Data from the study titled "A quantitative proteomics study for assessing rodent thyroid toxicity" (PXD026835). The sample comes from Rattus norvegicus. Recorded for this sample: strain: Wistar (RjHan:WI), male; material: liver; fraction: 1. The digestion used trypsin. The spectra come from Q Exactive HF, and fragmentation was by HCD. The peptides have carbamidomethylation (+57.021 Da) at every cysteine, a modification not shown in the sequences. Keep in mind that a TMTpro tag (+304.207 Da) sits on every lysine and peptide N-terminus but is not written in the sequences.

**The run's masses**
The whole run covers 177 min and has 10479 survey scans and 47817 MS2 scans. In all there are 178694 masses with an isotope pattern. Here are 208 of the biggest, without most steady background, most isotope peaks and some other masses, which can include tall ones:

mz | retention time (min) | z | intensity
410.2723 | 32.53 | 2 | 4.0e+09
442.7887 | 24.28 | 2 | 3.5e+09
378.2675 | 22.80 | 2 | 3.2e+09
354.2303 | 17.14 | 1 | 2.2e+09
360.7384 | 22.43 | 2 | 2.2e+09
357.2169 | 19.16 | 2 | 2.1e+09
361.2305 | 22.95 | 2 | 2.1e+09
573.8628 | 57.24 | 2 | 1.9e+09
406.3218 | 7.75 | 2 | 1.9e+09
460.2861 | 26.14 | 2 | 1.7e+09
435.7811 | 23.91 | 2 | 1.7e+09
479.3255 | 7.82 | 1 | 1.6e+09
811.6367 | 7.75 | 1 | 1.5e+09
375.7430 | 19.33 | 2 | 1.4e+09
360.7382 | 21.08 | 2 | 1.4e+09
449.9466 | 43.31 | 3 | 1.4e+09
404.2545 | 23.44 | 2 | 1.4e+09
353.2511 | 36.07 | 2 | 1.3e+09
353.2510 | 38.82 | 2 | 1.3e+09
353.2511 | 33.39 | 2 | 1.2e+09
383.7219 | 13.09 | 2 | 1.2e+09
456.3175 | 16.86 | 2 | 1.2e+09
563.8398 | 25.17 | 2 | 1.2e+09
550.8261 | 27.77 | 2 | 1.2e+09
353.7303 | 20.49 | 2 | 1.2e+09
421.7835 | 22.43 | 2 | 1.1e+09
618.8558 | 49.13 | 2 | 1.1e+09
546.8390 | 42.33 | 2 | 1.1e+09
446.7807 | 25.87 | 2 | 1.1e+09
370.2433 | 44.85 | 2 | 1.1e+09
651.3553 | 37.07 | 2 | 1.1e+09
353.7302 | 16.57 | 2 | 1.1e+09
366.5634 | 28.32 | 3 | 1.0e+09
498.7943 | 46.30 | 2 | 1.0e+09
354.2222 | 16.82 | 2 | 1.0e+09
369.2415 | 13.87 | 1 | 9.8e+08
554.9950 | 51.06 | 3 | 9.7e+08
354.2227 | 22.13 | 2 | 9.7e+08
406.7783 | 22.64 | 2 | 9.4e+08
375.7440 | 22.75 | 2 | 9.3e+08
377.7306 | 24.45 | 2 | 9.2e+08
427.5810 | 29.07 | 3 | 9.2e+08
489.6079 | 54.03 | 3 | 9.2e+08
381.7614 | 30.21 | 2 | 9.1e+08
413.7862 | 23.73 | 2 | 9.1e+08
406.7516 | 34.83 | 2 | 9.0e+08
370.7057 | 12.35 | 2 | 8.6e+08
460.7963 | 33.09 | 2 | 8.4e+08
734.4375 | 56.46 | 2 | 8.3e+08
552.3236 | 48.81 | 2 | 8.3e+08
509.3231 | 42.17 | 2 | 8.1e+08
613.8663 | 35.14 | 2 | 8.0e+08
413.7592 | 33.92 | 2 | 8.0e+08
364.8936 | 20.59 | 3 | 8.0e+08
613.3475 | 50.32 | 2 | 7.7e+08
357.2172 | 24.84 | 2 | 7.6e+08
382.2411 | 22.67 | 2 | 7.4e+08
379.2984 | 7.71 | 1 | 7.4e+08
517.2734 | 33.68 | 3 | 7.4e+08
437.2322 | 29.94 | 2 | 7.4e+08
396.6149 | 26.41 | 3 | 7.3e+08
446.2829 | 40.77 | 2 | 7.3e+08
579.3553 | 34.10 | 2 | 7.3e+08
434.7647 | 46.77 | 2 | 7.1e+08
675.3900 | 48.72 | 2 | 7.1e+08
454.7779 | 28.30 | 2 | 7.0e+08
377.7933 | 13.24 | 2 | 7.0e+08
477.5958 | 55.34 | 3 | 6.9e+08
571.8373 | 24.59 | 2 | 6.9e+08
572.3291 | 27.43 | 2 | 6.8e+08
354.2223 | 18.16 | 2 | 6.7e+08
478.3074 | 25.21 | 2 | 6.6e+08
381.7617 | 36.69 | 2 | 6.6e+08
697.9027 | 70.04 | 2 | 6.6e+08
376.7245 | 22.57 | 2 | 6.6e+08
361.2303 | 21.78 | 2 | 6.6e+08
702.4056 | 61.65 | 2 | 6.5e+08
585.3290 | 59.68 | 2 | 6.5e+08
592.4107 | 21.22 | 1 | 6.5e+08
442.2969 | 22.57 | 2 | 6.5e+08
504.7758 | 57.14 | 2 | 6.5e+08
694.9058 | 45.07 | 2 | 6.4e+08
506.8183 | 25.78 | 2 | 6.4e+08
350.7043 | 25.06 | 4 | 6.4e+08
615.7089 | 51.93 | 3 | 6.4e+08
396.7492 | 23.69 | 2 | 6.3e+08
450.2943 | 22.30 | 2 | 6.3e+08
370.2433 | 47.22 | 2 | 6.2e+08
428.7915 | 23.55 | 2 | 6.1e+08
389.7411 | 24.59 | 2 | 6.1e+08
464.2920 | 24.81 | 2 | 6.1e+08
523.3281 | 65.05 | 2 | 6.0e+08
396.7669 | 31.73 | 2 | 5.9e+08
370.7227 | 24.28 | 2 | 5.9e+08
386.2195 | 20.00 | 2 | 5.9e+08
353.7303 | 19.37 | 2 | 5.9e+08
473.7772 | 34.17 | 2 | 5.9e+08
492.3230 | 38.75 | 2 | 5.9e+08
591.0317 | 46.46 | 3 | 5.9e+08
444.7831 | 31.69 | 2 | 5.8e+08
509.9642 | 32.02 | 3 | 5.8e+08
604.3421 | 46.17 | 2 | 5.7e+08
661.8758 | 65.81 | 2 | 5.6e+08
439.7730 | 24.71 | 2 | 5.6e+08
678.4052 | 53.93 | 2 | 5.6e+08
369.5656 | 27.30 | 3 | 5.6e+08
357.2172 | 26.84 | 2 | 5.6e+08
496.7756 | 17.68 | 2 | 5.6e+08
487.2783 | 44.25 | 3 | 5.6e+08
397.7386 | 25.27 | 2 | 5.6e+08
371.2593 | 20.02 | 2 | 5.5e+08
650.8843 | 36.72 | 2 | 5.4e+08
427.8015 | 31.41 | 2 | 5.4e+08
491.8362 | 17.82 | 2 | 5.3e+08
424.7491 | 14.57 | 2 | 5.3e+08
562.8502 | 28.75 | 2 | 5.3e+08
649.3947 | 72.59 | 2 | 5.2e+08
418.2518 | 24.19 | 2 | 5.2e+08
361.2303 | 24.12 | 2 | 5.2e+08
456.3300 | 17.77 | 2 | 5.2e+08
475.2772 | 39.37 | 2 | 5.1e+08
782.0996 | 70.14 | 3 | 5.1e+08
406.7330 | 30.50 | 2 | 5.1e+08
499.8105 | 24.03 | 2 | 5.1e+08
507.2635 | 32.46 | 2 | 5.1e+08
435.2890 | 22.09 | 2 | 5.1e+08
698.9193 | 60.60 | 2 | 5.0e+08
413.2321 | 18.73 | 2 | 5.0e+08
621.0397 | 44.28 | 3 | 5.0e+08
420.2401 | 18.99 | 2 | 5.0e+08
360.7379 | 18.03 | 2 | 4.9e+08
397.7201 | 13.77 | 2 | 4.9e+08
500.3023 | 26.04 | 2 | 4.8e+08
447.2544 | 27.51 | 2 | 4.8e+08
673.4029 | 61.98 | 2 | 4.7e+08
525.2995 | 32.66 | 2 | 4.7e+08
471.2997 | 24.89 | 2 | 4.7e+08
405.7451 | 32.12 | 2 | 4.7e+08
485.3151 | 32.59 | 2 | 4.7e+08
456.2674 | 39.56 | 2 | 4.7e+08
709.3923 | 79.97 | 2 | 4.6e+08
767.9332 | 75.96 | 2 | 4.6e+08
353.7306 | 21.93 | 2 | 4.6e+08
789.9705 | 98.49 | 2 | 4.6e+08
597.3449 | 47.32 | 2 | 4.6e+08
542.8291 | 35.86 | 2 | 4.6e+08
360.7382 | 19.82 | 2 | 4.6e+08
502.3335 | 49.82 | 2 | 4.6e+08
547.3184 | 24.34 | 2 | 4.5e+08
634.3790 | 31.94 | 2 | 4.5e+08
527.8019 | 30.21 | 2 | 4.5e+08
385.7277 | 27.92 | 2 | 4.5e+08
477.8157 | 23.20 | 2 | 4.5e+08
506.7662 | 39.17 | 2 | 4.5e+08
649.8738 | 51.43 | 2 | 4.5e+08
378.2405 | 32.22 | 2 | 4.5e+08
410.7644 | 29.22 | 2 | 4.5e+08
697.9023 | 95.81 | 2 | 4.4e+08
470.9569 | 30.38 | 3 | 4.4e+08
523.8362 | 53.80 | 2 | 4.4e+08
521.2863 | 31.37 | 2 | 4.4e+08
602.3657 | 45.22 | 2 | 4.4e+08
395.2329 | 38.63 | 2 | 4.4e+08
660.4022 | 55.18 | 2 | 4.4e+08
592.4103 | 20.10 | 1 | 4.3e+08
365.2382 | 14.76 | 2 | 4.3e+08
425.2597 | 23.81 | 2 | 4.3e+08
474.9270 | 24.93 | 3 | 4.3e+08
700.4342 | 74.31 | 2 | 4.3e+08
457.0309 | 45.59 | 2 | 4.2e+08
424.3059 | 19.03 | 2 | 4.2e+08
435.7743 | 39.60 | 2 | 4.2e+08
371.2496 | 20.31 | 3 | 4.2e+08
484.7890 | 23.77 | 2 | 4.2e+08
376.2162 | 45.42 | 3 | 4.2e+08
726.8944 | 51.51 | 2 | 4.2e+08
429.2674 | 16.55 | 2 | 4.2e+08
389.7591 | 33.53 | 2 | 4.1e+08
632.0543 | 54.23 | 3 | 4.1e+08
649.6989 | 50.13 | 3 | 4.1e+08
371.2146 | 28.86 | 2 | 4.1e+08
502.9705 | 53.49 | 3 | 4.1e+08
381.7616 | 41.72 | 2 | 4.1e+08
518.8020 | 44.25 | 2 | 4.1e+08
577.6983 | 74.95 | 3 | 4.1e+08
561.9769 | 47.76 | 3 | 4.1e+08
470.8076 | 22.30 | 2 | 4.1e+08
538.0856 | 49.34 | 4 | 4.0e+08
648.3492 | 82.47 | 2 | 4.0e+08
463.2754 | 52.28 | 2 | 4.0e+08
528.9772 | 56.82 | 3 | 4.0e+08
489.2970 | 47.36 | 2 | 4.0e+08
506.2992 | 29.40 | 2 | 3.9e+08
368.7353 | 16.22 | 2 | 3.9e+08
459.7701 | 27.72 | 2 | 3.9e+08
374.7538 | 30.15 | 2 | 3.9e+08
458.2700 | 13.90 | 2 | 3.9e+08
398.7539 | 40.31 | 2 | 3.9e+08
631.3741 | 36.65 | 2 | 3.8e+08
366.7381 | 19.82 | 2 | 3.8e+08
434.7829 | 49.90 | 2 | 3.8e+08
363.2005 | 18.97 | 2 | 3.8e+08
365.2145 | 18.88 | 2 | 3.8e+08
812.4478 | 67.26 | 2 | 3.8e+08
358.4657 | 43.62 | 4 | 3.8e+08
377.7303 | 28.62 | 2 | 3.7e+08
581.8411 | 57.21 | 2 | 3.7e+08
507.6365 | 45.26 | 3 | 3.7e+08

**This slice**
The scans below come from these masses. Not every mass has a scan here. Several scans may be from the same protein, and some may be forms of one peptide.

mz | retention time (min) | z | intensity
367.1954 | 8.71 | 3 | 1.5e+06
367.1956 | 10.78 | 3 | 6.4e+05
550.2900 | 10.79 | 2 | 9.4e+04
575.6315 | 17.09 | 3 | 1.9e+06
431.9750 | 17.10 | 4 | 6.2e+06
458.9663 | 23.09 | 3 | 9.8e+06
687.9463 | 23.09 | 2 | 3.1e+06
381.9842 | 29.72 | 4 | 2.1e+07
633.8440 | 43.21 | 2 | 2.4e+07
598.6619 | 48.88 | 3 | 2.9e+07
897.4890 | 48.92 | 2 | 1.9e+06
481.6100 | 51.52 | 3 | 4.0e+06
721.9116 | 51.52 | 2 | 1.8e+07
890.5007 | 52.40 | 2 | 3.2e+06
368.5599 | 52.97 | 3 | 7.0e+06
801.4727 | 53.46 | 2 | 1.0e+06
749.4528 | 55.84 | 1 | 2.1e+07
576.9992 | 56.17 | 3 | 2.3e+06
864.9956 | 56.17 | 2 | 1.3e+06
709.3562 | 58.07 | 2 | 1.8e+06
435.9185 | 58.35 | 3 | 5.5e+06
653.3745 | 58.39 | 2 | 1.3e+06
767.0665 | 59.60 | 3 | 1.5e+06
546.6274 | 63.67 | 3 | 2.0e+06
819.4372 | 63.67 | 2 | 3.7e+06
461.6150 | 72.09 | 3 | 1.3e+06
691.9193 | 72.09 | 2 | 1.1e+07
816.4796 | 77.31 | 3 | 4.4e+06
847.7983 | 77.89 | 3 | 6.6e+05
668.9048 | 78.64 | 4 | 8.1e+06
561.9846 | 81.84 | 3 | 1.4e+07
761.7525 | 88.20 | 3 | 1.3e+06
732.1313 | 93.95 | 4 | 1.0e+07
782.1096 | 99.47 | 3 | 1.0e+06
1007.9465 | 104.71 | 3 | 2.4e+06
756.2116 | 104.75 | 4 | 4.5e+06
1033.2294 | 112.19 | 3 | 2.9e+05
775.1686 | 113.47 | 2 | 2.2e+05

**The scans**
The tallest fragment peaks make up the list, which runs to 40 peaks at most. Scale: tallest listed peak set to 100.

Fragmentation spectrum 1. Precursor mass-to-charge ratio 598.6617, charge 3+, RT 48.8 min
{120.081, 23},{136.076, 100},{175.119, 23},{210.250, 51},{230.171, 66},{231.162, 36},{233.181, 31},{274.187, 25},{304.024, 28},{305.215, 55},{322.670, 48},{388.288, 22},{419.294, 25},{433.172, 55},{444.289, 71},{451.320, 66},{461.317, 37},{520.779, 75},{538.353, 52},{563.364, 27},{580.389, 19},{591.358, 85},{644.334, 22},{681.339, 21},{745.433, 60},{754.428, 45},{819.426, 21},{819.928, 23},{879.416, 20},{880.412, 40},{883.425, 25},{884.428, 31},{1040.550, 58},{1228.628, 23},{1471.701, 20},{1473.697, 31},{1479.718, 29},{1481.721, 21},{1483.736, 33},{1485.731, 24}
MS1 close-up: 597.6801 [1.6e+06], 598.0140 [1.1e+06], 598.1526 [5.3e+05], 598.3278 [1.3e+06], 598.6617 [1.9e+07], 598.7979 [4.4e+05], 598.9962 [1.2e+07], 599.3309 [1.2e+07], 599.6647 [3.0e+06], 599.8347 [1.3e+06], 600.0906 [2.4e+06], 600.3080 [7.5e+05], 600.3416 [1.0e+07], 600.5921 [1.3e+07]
Ion assignments: 451.320 -> y1, 538.353 -> y2, 754.428 -> y4, 461.317 -> b1, 231.162 -> b1++, 1040.550 -> b6, 520.779 -> b6++, 591.358 -> b2-NH3, 745.433 -> b4-NH3, 580.389 -> a2, 433.172 -> internal-PGYD, 120.081 -> immonium F, 136.076 -> immonium Y, 305.215 -> intact tag
Best match: RFPGYDSESK
Posterior probability: 0.90
Other possibilities: nothing close
From: Large ribosomal subunit protein uL18 (Rpl5, P09895)

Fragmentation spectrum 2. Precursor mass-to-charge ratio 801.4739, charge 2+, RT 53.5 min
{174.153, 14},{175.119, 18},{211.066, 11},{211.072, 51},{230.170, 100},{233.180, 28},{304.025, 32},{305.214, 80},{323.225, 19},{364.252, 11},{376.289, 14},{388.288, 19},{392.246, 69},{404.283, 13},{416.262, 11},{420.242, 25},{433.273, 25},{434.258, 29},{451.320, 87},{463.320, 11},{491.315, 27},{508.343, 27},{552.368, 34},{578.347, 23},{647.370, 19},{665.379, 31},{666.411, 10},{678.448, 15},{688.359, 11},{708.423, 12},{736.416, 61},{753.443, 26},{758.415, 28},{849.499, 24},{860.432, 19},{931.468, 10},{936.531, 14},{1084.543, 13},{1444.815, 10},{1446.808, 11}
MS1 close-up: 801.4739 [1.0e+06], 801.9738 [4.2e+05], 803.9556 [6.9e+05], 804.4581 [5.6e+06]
Ion assignments: 451.320 -> y1, 552.368 -> y2, 666.411 -> y3, 753.443 -> y4, 392.246 -> b1, 491.315 -> b2, 578.347 -> b3, 665.379 -> b4, 736.416 -> b5, 849.499 -> b6, 936.531 -> b7, 647.370 -> b4-H2O, 364.252 -> a1, 463.320 -> a2, 708.423 -> a5, 305.214 -> intact tag
Best match: SVSSALSNTK
Posterior probability: 0.99
Other possibilities: nothing close
From: a variant or close relative of Histidine-rich glycoprotein (Hrg, Q99PS8)

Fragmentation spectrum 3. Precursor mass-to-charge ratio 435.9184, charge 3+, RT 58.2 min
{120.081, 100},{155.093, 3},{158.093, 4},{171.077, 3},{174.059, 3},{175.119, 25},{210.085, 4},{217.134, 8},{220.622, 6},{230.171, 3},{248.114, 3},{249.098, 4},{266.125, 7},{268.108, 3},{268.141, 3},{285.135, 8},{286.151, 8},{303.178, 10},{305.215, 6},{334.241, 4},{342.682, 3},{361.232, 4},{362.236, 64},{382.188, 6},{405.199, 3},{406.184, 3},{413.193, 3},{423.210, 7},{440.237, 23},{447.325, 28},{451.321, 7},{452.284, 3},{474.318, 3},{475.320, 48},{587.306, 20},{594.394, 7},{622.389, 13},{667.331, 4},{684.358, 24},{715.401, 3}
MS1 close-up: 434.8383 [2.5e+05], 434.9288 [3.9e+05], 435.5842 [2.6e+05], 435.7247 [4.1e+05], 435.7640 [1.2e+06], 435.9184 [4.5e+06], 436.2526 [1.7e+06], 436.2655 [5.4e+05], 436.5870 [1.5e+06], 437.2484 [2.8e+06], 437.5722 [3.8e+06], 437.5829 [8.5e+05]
Ion assignments: 175.119 -> y1, 303.178 -> y2, 440.237 -> y3, 220.622 -> y3++, 587.306 -> y4, 684.358 -> y5, 342.682 -> y5++, 362.236 -> b1, 475.320 -> b2, 622.389 -> b3, 158.093 -> y1-NH3, 286.151 -> y2-NH3, 423.210 -> y3-NH3, 667.331 -> y5-NH3, 334.241 -> a1, 447.325 -> a2, 594.394 -> a3, 266.125 -> internal-HQ, 285.135 -> internal-FH, 382.188 -> internal-PFH, 413.193 -> internal-FHQ, 120.081 -> immonium F, 305.215 -> intact tag
Best match: GLFPFHQR
Posterior probability: 0.99
Other possibilities: nothing close
From: Histidine-rich glycoprotein (Hrg, Q99PS8)

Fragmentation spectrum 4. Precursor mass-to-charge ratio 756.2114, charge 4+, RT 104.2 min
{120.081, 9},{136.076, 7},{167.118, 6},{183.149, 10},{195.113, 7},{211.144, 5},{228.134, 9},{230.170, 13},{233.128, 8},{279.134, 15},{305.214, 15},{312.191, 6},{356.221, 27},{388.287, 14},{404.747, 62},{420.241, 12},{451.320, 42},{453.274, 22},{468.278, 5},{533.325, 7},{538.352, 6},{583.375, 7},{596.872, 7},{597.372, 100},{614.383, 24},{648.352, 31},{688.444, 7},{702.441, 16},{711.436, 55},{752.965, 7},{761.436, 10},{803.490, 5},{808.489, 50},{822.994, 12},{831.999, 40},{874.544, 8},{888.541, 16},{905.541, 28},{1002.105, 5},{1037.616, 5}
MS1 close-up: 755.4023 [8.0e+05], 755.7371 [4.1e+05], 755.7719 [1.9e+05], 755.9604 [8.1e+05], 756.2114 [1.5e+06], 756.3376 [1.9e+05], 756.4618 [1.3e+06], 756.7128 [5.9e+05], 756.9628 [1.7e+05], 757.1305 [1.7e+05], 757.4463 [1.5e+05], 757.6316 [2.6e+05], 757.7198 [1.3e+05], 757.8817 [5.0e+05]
Ion assignments: 451.320 -> y1, 614.383 -> y2, 711.436 -> y3, 356.221 -> y3++, 808.489 -> y4, 404.747 -> y4++, 905.541 -> y5, 453.274 -> y5++, 420.241 -> b1, 533.325 -> b2, 648.352 -> b3, 761.436 -> b4, 597.372 -> b5++, 702.441 -> b7++, 752.965 -> b8++, 803.490 -> b9++, 831.999 -> b10++, 888.541 -> b11++, 1002.105 -> b13++, 822.994 -> b10-H2O++, 167.118 -> internal-PP-CO, 183.149 -> internal-PI-CO, 195.113 -> internal-PP, 211.144 -> internal-PI, 228.134 -> internal-IN, 312.191 -> internal-PIT, 136.076 -> immonium Y, 305.214 -> intact tag
Best match: DLDIKPITTGIINLPPPYK via the M+1 peak
Posterior probability: 0.99
Other possibilities: nothing close
From: Cytochrome P450 2C23 (Cyp2c23, P24470)

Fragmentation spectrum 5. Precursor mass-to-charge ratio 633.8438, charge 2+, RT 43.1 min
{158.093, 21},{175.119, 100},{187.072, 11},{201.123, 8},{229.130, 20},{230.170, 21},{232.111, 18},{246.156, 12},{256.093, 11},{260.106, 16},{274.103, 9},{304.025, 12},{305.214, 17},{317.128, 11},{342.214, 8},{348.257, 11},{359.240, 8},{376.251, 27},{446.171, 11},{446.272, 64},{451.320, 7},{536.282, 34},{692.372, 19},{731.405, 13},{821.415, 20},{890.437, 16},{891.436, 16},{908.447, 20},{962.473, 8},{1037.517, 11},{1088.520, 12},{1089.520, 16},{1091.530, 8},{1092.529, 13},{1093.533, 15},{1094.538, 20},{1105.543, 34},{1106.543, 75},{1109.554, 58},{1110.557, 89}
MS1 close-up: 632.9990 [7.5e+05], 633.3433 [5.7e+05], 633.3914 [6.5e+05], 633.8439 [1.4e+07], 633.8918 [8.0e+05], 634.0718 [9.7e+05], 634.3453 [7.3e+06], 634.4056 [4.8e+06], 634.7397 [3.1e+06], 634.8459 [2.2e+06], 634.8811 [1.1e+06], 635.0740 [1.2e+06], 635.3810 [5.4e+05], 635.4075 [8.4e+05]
Ion assignments: 175.119 -> y1, 246.156 -> y2, 359.240 -> y3, 446.272 -> y4, 731.405 -> y7, 891.436 -> y8, 376.251 -> b1, 536.282 -> b2, 692.372 -> b4, 821.415 -> b5, 908.447 -> b6, 158.093 -> y1-NH3, 229.130 -> y2-NH3, 342.214 -> y3-NH3, 890.437 -> b6-H2O, 348.257 -> a1, 187.072 -> internal-GE, 201.123 -> internal-SL, 232.111 -> internal-CV-CO, 256.093 -> internal-GES-H2O, 260.106 -> internal-CV, 274.103 -> internal-GES, 317.128 -> internal-CVG, 446.171 -> internal-CVGE, 305.214 -> intact tag
Best match: ACVGESLAR
Posterior probability: 0.99
Other possibilities: nothing close
From: Cytochrome P450 2C23 (Cyp2c23, P24470)

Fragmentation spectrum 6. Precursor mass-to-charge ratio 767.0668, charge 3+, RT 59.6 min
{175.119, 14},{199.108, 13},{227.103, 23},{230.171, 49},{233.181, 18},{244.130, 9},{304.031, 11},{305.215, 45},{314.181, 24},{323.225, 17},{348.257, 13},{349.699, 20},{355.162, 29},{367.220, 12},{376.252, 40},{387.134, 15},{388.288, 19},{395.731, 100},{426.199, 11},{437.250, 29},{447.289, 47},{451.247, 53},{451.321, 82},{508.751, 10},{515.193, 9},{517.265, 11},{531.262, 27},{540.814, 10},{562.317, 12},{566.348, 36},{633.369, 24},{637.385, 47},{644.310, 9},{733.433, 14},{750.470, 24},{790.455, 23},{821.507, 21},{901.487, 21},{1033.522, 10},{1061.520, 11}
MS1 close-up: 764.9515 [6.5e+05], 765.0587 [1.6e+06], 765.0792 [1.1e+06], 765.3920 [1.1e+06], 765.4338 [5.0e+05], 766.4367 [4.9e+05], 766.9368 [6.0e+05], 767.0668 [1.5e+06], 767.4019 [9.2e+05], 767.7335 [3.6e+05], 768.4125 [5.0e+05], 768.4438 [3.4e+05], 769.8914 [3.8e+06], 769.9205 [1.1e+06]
Ion assignments: 175.119 -> y1, 314.181 -> b3++, 349.699 -> b4++, 305.215 -> intact tag
Best match: GHQAALGLMDEQEQAQLR
Posterior probability: 0.60
Other possibilities: nothing close
From: Secernin-2 (Scrn2, Q6AYR8), if the peptide is right

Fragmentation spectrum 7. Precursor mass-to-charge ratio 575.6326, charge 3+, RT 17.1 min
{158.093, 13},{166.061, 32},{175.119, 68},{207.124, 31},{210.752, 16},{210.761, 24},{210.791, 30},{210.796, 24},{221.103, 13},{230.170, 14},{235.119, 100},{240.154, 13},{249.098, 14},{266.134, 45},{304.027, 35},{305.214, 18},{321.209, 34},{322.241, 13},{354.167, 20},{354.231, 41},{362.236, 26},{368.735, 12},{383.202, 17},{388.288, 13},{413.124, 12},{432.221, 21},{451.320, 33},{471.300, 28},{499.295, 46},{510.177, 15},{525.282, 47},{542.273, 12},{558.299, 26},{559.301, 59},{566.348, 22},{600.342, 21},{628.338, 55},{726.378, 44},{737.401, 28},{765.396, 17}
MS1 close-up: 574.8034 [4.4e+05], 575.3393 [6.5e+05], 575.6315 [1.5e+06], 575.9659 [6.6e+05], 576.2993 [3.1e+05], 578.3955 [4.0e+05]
Ion assignments: 451.320 -> y1, 566.348 -> y2, 726.378 -> y3, 432.221 -> y4++, 362.236 -> b1, 499.295 -> b2, 628.338 -> b3, 765.396 -> b4, 383.202 -> b4++, 471.300 -> a2, 600.342 -> a3, 737.401 -> a4, 413.124 -> internal-HCD, 510.177 -> internal-PHCD, 305.214 -> intact tag
Best match: GHEHPHCDK
Posterior probability: 0.99
Other possibilities: nothing close
From: Histidine-rich glycoprotein (Hrg, Q99PS8)

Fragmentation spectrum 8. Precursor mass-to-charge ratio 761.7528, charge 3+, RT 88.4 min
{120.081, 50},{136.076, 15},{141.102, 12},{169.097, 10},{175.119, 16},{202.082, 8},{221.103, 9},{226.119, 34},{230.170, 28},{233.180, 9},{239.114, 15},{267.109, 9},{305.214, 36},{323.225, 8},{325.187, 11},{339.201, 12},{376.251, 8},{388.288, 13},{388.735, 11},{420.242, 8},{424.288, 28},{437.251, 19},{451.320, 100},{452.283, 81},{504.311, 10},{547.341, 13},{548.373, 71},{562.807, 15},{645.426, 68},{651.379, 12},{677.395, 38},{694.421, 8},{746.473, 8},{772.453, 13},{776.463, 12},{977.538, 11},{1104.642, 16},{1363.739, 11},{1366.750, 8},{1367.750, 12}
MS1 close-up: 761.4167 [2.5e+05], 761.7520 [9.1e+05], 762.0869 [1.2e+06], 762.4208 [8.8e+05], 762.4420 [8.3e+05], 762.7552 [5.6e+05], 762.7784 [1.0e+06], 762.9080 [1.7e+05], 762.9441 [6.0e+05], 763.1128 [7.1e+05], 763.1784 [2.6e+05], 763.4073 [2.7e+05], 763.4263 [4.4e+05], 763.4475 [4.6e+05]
Ion assignments: 451.320 -> y1, 548.373 -> y2, 645.426 -> y3, 746.473 -> y4, 452.283 -> b1, 677.395 -> b3, 776.463 -> b4, 977.538 -> b6, 424.288 -> a1, 202.082 -> internal-SN, 221.103 -> internal-HT-H2O, 226.119 -> internal-PQ, 239.114 -> internal-HT, 267.109 -> internal-EH, 325.187 -> internal-PQV, 120.081 -> immonium F, 305.214 -> intact tag
Best match: FPQVSNFFEHTPPK
Posterior probability: 0.99
Other possibilities: nothing close
From: Histidine-rich glycoprotein (Hrg, Q99PS8)

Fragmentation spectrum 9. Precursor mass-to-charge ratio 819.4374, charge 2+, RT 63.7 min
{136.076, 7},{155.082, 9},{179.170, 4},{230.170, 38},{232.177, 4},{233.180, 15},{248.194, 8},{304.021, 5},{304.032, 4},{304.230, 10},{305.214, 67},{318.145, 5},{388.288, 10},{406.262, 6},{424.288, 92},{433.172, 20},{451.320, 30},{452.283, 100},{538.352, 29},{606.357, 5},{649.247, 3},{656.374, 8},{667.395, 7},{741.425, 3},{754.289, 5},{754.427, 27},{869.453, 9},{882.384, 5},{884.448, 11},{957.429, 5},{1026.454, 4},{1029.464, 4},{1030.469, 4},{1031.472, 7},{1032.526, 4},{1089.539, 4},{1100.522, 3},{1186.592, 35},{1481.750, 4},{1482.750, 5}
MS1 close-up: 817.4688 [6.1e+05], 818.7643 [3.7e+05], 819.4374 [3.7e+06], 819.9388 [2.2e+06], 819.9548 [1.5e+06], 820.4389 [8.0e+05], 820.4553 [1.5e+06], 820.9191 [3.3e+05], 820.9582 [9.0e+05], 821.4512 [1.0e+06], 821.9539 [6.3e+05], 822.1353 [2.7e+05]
Compared with scan 1, this peptide measures about 156.10 Da lighter. Shared peaks include scan 1's y1, y2 and y4. Shifted by that mass: scan 1's b6 to 884.448 (b5 here).
Ion assignments: 451.320 -> y1, 538.352 -> y2, 667.395 -> y3, 754.427 -> y4, 869.453 -> y5, 1032.526 -> y6, 1089.539 -> y7, 1186.592 -> y8, 452.283 -> b1, 606.357 -> b3, 884.448 -> b5, 1100.522 -> b7, 424.288 -> a1, 155.082 -> internal-PG, 318.145 -> internal-PGY, 433.172 -> internal-PGYD, 649.247 -> internal-PGYDSE, 136.076 -> immonium Y, 305.214 -> intact tag
Best match: FPGYDSESK
Posterior probability: 0.99
Other possibilities: nothing close
From: Large ribosomal subunit protein uL18 (Rpl5, P09895)

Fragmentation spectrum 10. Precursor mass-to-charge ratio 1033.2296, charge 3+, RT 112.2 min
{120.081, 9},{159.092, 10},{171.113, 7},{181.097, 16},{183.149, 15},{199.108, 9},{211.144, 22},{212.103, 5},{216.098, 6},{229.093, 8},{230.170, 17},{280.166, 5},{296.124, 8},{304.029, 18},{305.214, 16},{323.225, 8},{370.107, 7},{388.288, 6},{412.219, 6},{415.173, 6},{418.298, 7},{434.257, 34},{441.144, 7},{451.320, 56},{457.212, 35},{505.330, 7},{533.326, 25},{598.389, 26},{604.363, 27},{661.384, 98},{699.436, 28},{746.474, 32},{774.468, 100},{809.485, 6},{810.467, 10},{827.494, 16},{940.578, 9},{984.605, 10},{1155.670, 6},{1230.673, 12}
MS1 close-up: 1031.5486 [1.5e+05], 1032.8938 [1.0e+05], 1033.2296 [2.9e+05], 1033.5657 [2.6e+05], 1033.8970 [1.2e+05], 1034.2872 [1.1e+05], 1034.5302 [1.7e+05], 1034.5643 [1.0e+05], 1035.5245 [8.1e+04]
Ion assignments: 451.320 -> y1, 598.389 -> y2, 699.436 -> y3, 827.494 -> y4, 940.578 -> y5, 1155.670 -> y7, 434.257 -> b1, 533.326 -> b2, 604.363 -> b3, 661.384 -> b4, 774.468 -> b5, 984.605 -> b7, 1230.673 -> b9, 809.485 -> y4-H2O, 810.467 -> y4-NH3, 505.330 -> a2, 746.474 -> a5, 171.113 -> internal-VA, 181.097 -> internal-PT-H2O, 183.149 -> internal-IP-CO, 199.108 -> internal-PT, 211.144 -> internal-IP, 216.098 -> internal-SQ, 229.093 -> internal-NN, 412.219 -> internal-PTVN, 415.173 -> internal-NNW, 457.212 -> internal-PLMD, 120.081 -> immonium F, 159.092 -> immonium W, 305.214 -> intact tag
Best match: EVAGIPLMDPTVNNWSQIQTFK via the M+1 peak
Posterior probability: 0.98
Other possibilities: nothing close
From: Sulfotransferase 1C2A (Sult1c2a, Q9WUW9)

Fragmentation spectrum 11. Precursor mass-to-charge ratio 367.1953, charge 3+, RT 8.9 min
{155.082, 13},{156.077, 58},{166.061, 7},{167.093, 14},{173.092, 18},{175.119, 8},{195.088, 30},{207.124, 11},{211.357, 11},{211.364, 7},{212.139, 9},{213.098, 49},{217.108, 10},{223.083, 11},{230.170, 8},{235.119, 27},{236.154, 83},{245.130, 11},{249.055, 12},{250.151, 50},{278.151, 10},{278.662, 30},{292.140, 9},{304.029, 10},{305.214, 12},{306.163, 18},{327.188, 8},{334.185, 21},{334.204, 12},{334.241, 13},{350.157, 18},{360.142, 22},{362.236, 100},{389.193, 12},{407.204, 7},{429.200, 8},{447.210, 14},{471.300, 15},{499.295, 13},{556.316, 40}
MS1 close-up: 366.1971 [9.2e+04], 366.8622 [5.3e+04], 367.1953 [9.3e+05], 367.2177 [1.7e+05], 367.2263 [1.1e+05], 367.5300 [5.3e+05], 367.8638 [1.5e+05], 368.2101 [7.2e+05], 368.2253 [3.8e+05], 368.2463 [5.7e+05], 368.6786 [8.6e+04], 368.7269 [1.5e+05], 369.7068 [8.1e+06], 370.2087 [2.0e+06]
Ion assignments: 156.077 -> y1, 213.098 -> y2, 350.157 -> y3, 447.210 -> y4, 362.236 -> b1, 499.295 -> b2, 250.151 -> b2++, 556.316 -> b3, 278.662 -> b3++, 327.188 -> b4++, 195.088 -> y2-H2O, 429.200 -> y4-H2O, 334.241 -> a1, 471.300 -> a2, 155.082 -> internal-GP, 207.124 -> internal-PH-CO, 235.119 -> internal-PH, 292.140 -> internal-HGP, 389.193 -> internal-HGPP, 305.214 -> intact tag
Best match: GHGPPHGH
Posterior probability: 0.99
Other possibilities: nothing close
From: Histidine-rich glycoprotein (Hrg, Q99PS8)

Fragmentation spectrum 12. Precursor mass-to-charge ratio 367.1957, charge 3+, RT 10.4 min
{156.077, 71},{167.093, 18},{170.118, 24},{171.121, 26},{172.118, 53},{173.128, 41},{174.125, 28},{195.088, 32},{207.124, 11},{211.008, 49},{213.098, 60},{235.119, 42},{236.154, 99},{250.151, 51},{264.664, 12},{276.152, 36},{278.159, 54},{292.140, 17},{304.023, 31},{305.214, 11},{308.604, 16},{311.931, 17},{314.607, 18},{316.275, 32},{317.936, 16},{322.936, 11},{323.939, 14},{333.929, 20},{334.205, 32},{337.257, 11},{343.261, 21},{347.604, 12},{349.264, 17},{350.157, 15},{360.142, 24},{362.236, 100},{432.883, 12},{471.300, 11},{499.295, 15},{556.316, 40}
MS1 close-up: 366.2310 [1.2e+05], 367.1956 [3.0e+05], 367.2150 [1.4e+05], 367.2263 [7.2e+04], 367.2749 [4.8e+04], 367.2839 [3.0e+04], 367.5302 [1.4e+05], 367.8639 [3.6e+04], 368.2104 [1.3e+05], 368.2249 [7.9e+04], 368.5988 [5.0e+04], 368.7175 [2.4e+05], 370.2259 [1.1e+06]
Same precursor as scan 11. Shared peaks include that scan's b1, b2, b2++, b3, y1, y2 and y3.
Ion assignments: 156.077 -> y1, 213.098 -> y2, 350.157 -> y3, 362.236 -> b1, 499.295 -> b2, 250.151 -> b2++, 556.316 -> b3, 195.088 -> y2-H2O, 471.300 -> a2, 292.140 -> internal-HGP, 305.214 -> intact tag
Best match: GHGPPHGH
Posterior probability: 0.98
Other possibilities: nothing close
From: Histidine-rich glycoprotein (Hrg, Q99PS8)

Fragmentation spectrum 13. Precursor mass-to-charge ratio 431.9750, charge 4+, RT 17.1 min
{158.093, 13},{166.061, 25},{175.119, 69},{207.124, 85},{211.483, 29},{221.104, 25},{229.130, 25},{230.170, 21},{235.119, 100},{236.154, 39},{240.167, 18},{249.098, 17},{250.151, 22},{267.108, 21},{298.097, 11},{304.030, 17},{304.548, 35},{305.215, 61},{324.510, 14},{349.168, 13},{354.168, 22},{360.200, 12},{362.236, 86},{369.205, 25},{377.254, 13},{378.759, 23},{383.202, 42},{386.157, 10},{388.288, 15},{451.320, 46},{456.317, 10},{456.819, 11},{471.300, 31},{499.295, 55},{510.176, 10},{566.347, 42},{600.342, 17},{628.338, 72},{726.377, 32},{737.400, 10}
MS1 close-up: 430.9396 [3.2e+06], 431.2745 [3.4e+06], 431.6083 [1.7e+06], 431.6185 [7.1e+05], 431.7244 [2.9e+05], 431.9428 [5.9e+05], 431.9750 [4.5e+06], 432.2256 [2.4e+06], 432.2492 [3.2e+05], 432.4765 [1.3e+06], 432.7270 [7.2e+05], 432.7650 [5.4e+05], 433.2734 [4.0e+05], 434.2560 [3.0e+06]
Same neutral mass as scan 7, at another charge and at about the same time. Shared peaks include that scan's b1, b2, b3, b4++, y1, y2 and y3.
Ion assignments: 451.320 -> y1, 566.347 -> y2, 726.377 -> y3, 362.236 -> b1, 499.295 -> b2, 250.151 -> b2++, 628.338 -> b3, 383.202 -> b4++, 471.300 -> a2, 600.342 -> a3, 510.176 -> internal-PHCD, 305.215 -> intact tag
Best match: GHEHPHCDK
Posterior probability: 0.99
Other possibilities: nothing close
From: Histidine-rich glycoprotein (Hrg, Q99PS8)

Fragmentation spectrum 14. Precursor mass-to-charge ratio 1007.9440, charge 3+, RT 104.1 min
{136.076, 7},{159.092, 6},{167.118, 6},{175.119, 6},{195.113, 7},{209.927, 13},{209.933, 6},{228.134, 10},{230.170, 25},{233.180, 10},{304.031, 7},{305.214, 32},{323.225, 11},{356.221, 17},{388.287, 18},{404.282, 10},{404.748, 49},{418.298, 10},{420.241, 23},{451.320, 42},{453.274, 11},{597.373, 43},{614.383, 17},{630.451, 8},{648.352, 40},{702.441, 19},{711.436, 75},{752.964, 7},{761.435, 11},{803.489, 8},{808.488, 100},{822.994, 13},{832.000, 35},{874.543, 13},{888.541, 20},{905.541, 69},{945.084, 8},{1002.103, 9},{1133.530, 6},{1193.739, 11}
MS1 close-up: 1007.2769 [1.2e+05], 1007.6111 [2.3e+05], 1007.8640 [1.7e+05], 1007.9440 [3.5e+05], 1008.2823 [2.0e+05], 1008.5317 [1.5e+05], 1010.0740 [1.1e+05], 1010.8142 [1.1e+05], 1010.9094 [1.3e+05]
Ion assignments: 451.320 -> y1, 614.383 -> y2, 711.436 -> y3, 356.221 -> y3++, 808.488 -> y4, 404.748 -> y4++, 905.541 -> y5, 453.274 -> y5++, 420.241 -> b1, 648.352 -> b3, 761.435 -> b4, 1193.739 -> b5, 597.373 -> b5++, 702.441 -> b7++, 752.964 -> b8++, 803.489 -> b9++, 832.000 -> b10++, 888.541 -> b11++, 945.084 -> b12++, 1002.103 -> b13++, 822.994 -> b10-H2O++, 167.118 -> internal-PP-CO, 195.113 -> internal-PP, 228.134 -> internal-IN, 136.076 -> immonium Y, 305.214 -> intact tag
Best match: DLDIKPITTGIINLPPPYK via the M+1 peak
Posterior probability: 0.95
Other possibilities: nothing close
From: Cytochrome P450 2C23 (Cyp2c23, P24470)

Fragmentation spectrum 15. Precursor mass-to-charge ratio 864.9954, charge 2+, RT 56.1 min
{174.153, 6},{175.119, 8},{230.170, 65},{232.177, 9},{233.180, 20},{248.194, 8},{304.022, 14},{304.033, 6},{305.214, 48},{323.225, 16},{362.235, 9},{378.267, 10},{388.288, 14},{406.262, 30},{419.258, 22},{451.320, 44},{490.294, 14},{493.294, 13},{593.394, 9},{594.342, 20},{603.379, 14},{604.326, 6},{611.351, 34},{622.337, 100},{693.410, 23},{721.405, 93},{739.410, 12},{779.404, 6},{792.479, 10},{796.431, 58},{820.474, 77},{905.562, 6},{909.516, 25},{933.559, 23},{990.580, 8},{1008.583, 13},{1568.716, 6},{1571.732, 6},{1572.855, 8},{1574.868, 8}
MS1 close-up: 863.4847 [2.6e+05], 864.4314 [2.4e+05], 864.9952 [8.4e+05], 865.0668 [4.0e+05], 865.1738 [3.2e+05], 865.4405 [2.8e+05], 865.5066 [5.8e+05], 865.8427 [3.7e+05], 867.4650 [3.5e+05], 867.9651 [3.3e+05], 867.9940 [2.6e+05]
Ion assignments: 451.320 -> y1, 611.351 -> y2, 739.410 -> y3, 796.431 -> y4, 909.516 -> y5, 1008.583 -> y6, 406.262 -> b1, 493.294 -> b2, 622.337 -> b3, 721.405 -> b4, 820.474 -> b5, 933.559 -> b6, 990.580 -> b7, 779.404 -> y4-NH3, 604.326 -> b3-H2O, 378.267 -> a1, 594.342 -> a3, 693.410 -> a4, 792.479 -> a5, 905.562 -> a6, 305.214 -> intact tag
Best match: TSEVVIGQCK
Posterior probability: 0.99
Other possibilities: nothing close
From: Histidine-rich glycoprotein (Hrg, Q99PS8)

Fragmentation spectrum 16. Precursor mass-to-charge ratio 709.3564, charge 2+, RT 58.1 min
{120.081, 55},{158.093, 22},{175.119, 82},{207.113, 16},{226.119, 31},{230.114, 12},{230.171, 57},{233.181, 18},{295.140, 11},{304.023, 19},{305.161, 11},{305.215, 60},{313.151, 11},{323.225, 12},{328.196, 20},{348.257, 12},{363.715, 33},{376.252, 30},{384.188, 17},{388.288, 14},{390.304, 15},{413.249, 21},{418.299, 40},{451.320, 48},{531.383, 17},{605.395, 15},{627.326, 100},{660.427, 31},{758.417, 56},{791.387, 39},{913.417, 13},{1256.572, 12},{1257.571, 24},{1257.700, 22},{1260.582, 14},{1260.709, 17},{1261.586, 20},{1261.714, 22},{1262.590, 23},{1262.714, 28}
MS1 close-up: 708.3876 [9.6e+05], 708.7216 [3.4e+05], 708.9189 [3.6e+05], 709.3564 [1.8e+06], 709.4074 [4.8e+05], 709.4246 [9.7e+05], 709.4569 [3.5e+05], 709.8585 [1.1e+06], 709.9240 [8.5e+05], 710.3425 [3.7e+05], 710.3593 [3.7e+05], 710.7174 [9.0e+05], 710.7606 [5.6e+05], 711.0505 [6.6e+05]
Ion assignments: 175.119 -> y1, 627.326 -> y5, 913.417 -> y8, 376.252 -> b1, 791.387 -> b5, 158.093 -> y1-NH3, 305.161 -> y2-NH3, 348.257 -> a1, 120.081 -> immonium F, 305.215 -> intact tag
Best match: AENGDFASFR
Posterior probability: 0.90
Other possibilities: nothing close
From: Histidine-rich glycoprotein (Hrg, Q99PS8)

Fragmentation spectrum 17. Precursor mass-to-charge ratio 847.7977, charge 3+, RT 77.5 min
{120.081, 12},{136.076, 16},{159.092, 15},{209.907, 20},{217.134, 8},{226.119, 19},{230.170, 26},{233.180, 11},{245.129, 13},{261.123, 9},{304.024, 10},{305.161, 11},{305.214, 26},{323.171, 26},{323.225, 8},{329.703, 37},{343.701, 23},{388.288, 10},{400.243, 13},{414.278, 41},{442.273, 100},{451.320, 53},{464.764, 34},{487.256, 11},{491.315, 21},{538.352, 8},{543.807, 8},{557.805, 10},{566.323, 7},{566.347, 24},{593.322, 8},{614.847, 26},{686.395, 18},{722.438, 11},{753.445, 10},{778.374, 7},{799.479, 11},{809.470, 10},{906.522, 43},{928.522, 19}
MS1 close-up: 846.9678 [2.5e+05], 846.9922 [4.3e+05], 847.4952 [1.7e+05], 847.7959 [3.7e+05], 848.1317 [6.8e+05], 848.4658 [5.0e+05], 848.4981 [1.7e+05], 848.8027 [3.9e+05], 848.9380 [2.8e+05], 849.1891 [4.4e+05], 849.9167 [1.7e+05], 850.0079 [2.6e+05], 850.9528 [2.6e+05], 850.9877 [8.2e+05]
Ion assignments: 451.320 -> y1, 566.347 -> y2, 722.438 -> y4, 809.470 -> y5, 906.522 -> y6, 566.323 -> y8++, 614.847 -> y9++, 442.273 -> b1, 686.395 -> b3, 343.701 -> b3++, 799.479 -> b4, 400.243 -> b4++, 928.522 -> b5, 464.764 -> b5++, 557.805 -> b6++, 593.322 -> b7++, 414.278 -> a1, 217.134 -> internal-PF-CO, 226.119 -> internal-QP, 245.129 -> internal-PF, 323.171 -> internal-QPP, 487.256 -> internal-PFIE, 120.081 -> immonium F, 159.092 -> immonium W, 305.214 -> intact tag
Best match: HPFIEWAQPPQPSGVDK
Posterior probability: 0.99
Other possibilities: nothing close
From: a variant or close relative of Sulfotransferase 1C2A (Sult1c2a, Q9WUW9)

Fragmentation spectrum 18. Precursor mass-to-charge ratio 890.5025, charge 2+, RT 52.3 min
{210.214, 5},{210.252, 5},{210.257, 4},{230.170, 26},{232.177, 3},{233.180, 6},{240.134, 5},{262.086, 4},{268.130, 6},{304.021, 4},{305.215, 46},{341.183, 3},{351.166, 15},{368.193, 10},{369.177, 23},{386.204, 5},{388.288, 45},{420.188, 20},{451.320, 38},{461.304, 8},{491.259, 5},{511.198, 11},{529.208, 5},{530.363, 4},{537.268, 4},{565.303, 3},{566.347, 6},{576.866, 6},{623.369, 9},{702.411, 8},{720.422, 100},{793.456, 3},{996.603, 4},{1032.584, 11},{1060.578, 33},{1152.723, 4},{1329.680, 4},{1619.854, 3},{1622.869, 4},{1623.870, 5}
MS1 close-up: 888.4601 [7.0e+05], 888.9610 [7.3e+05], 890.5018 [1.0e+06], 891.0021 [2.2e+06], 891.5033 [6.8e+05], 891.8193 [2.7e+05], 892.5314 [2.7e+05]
Ion assignments: no assignments
Best match: not identified

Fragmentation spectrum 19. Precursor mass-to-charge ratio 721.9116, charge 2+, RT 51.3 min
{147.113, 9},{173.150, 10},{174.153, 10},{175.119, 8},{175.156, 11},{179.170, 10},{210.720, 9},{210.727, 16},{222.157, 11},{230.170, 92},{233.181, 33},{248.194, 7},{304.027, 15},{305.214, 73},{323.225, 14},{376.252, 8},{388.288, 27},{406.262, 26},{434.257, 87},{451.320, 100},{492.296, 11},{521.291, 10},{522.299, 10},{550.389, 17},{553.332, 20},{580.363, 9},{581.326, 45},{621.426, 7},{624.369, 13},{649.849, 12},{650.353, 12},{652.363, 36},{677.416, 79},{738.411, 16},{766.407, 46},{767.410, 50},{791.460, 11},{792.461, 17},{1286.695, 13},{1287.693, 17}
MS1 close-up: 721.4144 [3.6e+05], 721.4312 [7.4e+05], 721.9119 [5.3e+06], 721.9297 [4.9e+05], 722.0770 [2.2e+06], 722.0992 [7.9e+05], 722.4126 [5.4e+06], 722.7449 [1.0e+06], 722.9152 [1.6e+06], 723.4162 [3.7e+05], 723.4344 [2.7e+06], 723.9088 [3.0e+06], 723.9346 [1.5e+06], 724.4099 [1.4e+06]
Ion assignments: 451.320 -> y1, 580.363 -> y2, 677.416 -> y3, 791.460 -> y4, 434.257 -> b1, 581.326 -> b2, 652.363 -> b3, 766.407 -> b4, 406.262 -> a1, 553.332 -> a2, 624.369 -> a3, 738.411 -> a4, 305.214 -> intact tag
Best match: EFANPEK
Posterior probability: 0.99
Other possibilities: nothing close
From: Cytochrome P450 2C23 (Cyp2c23, P24470)

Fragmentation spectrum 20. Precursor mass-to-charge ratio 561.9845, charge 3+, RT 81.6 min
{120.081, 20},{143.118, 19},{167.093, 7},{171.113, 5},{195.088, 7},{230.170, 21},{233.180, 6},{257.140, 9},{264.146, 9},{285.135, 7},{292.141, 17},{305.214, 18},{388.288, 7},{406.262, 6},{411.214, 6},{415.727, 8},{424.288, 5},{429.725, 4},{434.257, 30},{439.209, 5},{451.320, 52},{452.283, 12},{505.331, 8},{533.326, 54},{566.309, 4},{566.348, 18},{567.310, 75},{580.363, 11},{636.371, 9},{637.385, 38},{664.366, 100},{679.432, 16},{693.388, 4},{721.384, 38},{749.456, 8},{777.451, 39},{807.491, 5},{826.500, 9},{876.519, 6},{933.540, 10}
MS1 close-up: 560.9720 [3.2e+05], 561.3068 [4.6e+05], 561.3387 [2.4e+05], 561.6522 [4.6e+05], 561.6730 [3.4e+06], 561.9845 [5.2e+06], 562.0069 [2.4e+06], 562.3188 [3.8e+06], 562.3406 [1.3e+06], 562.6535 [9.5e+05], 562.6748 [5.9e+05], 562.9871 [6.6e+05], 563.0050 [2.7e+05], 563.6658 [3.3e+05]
Ion assignments: 451.320 -> y1, 566.348 -> y2, 679.432 -> y3, 826.500 -> y4, 452.283 -> b1, 567.310 -> b2, 664.366 -> b3, 721.384 -> b4, 429.725 -> b5++, 424.288 -> a1, 636.371 -> a3, 693.388 -> a4, 167.093 -> internal-GH-CO, 195.088 -> internal-GH, 257.140 -> internal-HF-CO, 285.135 -> internal-HF, 292.141 -> internal-PGH, 439.209 -> internal-PGHF, 120.081 -> immonium F, 305.214 -> intact tag
Best match: FDPGHFLDK
Posterior probability: 0.99
Other possibilities: nothing close
From: Cytochrome P450 2C23 (Cyp2c23, P24470)

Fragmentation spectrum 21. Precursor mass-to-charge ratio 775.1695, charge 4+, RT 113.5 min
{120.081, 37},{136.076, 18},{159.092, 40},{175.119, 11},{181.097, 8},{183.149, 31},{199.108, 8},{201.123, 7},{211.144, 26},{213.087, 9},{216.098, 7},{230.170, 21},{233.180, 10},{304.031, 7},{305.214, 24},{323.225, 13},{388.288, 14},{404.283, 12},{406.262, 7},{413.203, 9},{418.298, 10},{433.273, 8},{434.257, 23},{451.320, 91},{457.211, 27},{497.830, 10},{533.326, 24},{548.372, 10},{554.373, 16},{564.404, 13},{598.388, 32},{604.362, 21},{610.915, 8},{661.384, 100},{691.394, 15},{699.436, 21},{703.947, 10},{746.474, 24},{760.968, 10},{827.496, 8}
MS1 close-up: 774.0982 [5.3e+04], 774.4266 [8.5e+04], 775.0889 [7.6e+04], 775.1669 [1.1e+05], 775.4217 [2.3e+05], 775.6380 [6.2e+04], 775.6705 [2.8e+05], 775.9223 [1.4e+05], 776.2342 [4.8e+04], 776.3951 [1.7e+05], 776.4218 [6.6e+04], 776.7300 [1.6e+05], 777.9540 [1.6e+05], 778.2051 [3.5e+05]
Ion assignments: 451.320 -> y1, 598.388 -> y2, 699.436 -> y3, 827.496 -> y4, 434.257 -> b1, 533.326 -> b2, 604.362 -> b3, 661.384 -> b4, 406.262 -> a1, 181.097 -> internal-PT-H2O, 183.149 -> internal-IP-CO, 199.108 -> internal-PT, 201.123 -> internal-TV, 211.144 -> internal-IP, 213.087 -> internal-DP, 216.098 -> internal-SQ, 413.203 -> internal-DPTV, 457.211 -> internal-PLMD, 120.081 -> immonium F, 159.092 -> immonium W, 305.214 -> intact tag
Best match: EVAGIPLMDPTVNN[Deamidated]WSQIQTFK
Posterior probability: 0.40
Other possibilities: EVAGIPLMDPTVN[Deamidated]NWSQIQTFK (prob. 0.40); EVAGIPLMDPTVNNWSQ[Deamidated]IQTFK (prob. 0.10)
From: Sulfotransferase 1C2A (Sult1c2a, Q9WUW9)

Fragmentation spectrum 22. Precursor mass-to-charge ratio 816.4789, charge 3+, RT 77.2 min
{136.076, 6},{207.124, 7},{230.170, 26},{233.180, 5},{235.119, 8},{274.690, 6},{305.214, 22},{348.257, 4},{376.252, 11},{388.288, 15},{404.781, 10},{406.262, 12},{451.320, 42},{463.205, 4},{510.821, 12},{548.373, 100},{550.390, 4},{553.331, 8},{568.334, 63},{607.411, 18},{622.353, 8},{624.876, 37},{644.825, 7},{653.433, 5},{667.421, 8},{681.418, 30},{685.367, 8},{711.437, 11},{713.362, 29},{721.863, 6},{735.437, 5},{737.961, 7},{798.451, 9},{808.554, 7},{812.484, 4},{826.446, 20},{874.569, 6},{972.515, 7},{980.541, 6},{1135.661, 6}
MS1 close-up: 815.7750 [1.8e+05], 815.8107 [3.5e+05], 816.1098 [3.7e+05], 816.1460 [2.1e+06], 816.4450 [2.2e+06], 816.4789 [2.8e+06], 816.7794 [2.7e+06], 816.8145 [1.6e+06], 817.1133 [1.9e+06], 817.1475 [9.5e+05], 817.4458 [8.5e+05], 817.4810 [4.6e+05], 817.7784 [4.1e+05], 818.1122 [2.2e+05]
Ion assignments: 451.320 -> y1, 548.373 -> y2, 274.690 -> y2++, 711.437 -> y3, 812.484 -> y4, 972.515 -> y5, 376.252 -> b1, 808.554 -> b2, 404.781 -> b2++, 510.821 -> b4++, 1135.661 -> b5, 568.334 -> b5++, 624.876 -> b6++, 681.418 -> b7++, 737.961 -> b8++, 348.257 -> a1, 136.076 -> immonium Y, 305.214 -> intact tag
Best match: AKPDDLLICTYPK via the M+1 peak
Posterior probability: 0.99
Other possibilities: nothing close
From: Sulfotransferase 1C2A (Sult1c2a, Q9WUW9) (or a close relative)

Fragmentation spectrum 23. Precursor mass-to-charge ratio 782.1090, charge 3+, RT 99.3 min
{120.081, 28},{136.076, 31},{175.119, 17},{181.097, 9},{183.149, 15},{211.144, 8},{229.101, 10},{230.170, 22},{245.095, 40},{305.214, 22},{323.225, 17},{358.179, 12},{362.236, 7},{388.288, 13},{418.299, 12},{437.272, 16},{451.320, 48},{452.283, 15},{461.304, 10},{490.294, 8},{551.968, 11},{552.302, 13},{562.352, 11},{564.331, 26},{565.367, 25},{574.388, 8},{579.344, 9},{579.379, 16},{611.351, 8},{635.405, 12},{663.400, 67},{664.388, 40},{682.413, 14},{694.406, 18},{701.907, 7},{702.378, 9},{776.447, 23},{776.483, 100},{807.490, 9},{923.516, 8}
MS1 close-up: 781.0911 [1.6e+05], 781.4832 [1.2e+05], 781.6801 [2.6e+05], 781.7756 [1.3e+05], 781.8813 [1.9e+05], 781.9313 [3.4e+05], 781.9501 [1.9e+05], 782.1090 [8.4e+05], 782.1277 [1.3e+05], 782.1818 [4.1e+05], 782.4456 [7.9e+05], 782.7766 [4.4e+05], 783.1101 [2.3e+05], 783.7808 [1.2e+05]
Ion assignments: 451.320 -> y1, 579.379 -> y2, 694.406 -> y3, 807.490 -> y4, 362.236 -> b1, 564.331 -> b3, 663.400 -> b4, 776.483 -> b5, 562.352 -> y2-NH3, 635.405 -> a4, 183.149 -> internal-LP-CO, 211.144 -> internal-LP, 245.095 -> internal-PM[Oxidation], 358.179 -> internal-LPM[Oxidation], 305.214 -> intact tag
Best match: GTTVLPM[Oxidation]LSSVMLDQK
Posterior probability: 0.50
Other possibilities: GTTVLPMLSSVM[Oxidation]LDQK (prob. 0.45)
From: Cytochrome P450 2C23 (Cyp2c23, P24470)

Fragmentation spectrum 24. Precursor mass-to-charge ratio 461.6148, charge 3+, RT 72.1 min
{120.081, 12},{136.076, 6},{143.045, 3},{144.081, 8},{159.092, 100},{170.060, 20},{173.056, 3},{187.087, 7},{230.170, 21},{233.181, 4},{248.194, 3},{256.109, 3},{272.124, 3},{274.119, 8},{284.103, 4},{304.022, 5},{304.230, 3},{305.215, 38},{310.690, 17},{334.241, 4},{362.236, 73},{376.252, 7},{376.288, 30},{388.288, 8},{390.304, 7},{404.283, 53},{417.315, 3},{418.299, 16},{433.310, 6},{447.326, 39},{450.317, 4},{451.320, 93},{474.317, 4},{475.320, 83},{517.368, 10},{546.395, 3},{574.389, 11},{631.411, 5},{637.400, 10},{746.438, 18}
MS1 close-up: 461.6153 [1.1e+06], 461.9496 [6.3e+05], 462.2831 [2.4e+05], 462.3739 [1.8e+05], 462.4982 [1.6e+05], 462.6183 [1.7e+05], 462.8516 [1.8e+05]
Ion assignments: 451.320 -> y1, 637.400 -> y2, 362.236 -> b1, 475.320 -> b2, 574.389 -> b3, 631.411 -> b4, 746.438 -> b5, 433.310 -> y1-H2O, 310.690 -> y2-NH3++, 334.241 -> a1, 447.326 -> a2, 546.395 -> a3, 173.056 -> internal-GD, 272.124 -> internal-VGD, 159.092 -> immonium W, 305.215 -> intact tag
Best match: GIVGDWK
Posterior probability: 0.99
Other possibilities: nothing close
From: Sulfotransferase 1C2A (Sult1c2a, Q9WUW9)

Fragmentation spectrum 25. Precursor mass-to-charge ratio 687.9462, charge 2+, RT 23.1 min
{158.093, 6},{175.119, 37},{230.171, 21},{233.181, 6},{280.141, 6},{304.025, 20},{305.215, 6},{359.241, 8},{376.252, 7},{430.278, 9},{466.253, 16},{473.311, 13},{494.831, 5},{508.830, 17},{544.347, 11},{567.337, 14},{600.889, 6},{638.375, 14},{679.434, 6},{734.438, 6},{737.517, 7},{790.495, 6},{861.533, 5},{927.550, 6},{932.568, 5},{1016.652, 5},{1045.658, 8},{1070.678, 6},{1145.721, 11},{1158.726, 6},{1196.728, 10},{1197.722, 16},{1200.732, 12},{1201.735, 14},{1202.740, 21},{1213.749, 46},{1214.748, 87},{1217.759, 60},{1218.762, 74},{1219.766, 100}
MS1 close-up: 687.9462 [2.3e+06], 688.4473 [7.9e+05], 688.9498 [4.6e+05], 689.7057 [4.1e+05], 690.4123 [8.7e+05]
Ion assignments: 175.119 -> y1, 359.241 -> y3, 430.278 -> y4, 567.337 -> y5, 638.375 -> y6, 737.517 -> b1, 1016.652 -> b4, 508.830 -> b4++, 544.347 -> b5++, 600.889 -> b6++, 158.093 -> y1-NH3, 679.434 -> precursor-NH3++, 305.215 -> intact tag
Best match: KAHAAIR
Posterior probability: 0.99
Other possibilities: nothing close
From: Large ribosomal subunit protein uL18 (Rpl5, P09895)

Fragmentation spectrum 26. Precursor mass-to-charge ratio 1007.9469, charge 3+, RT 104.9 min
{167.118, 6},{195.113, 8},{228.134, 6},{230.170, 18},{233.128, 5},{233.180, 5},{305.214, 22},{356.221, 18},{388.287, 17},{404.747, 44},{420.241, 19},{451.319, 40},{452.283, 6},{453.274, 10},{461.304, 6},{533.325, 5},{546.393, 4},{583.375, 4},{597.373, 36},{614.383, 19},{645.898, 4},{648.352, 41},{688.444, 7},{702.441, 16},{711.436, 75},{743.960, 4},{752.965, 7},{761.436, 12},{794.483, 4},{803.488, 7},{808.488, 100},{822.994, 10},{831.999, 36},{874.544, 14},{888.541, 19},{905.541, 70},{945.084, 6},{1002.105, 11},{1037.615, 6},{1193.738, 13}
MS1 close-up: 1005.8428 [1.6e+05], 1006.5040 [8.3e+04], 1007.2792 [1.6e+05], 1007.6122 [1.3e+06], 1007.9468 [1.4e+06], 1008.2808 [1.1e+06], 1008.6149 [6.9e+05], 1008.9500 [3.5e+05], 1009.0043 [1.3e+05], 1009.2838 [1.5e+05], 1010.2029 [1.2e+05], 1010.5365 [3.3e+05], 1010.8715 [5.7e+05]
Ion assignments: 451.319 -> y1, 614.383 -> y2, 711.436 -> y3, 356.221 -> y3++, 808.488 -> y4, 404.747 -> y4++, 905.541 -> y5, 453.274 -> y5++, 420.241 -> b1, 533.325 -> b2, 648.352 -> b3, 761.436 -> b4, 1193.738 -> b5, 597.373 -> b5++, 645.898 -> b6++, 702.441 -> b7++, 752.965 -> b8++, 803.488 -> b9++, 831.999 -> b10++, 888.541 -> b11++, 945.084 -> b12++, 1002.105 -> b13++, 743.960 -> b8-H2O++, 794.483 -> b9-H2O++, 822.994 -> b10-H2O++, 167.118 -> internal-PP-CO, 195.113 -> internal-PP, 228.134 -> internal-IN, 546.393 -> internal-IK, 305.214 -> intact tag
Best match: DLDIKPITTGIINLPPPYK via the M+1 peak
Posterior probability: 0.99
Other possibilities: nothing close
From: Cytochrome P450 2C23 (Cyp2c23, P24470)

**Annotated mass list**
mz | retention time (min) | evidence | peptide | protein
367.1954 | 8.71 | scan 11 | GHGPPHGH | Hrg
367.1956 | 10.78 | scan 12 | GHGPPHGH | Hrg
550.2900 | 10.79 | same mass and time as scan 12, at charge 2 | GHGPPHGH | Hrg
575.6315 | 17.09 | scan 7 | GHEHPHCDK | Hrg
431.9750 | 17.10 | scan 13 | GHEHPHCDK | Hrg
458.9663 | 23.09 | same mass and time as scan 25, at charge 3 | KAHAAIR | Rpl5
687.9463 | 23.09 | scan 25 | KAHAAIR | Rpl5
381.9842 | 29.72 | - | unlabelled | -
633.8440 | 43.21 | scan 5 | ACVGESLAR | Cyp2c23
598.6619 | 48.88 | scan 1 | RFPGYDSESK | Rpl5
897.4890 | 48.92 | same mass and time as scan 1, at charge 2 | RFPGYDSESK | Rpl5
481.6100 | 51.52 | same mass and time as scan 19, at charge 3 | EFANPEK | Cyp2c23
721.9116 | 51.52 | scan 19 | EFANPEK | Cyp2c23
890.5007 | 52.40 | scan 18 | unlabelled | -
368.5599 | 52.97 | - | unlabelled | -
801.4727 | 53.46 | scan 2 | SVSSALSNTK | a variant or close relative of Hrg
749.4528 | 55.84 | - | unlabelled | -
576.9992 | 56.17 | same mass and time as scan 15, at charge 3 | TSEVVIGQCK | Hrg
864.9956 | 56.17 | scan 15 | TSEVVIGQCK | Hrg
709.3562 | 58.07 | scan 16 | AENGDFASFR | Hrg
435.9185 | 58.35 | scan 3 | GLFPFHQR | Hrg
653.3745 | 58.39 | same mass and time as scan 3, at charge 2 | GLFPFHQR | Hrg
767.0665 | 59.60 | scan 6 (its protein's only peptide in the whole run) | GHQAALGLMDEQEQAQLR (uncertain) | Scrn2, if the peptide is right (rests on one peptide)
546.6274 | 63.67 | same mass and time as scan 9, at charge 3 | FPGYDSESK | Rpl5
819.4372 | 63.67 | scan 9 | FPGYDSESK | Rpl5
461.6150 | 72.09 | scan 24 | GIVGDWK | Sult1c2a
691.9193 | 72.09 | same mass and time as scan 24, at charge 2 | GIVGDWK | Sult1c2a
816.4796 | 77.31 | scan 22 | AKPDDLLICTYPK via the M+1 peak | Sult1c2a (or a close relative)
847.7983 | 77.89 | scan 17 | HPFIEWAQPPQPSGVDK | a variant or close relative of Sult1c2a
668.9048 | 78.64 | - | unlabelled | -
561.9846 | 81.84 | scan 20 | FDPGHFLDK | Cyp2c23
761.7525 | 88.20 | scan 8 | FPQVSNFFEHTPPK | Hrg
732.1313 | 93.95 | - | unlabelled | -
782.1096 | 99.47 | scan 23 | GTTVLPM[Oxidation]LSSVMLDQK (site uncertain) | Cyp2c23
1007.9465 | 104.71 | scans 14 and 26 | DLDIKPITTGIINLPPPYK via the M+1 peak | Cyp2c23
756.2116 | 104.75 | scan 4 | DLDIKPITTGIINLPPPYK via the M+1 peak | Cyp2c23
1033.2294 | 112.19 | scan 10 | EVAGIPLMDPTVNNWSQIQTFK via the M+1 peak | Sult1c2a
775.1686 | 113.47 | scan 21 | EVAGIPLMDPTVNN[Deamidated]WSQIQTFK (uncertain) | Sult1c2a

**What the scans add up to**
- Scans 1, 9 and 25: 3 peptides of Large ribosomal subunit protein uL18 (Rpl5, P09895). These scans cover residues 179-188 and 242-248 of its 297 residues.
- Scans 2, 3, 7, 8, 11, 12, 13, 15 and 16: 7 peptides of Histidine-rich glycoprotein (Hrg, Q99PS8) or of its close relatives.
- Scans 4, 5, 14, 19, 20, 23 and 26: 5 peptides of Cytochrome P450 2C23 (Cyp2c23, P24470). These scans cover residues 388-419, 438-446 and 470-488 of its 494 residues.
- Scans 10, 17, 21, 22 and 24: 4 peptides of Sulfotransferase 1C2A (Sult1c2a, Q9WUW9) or of its close relatives.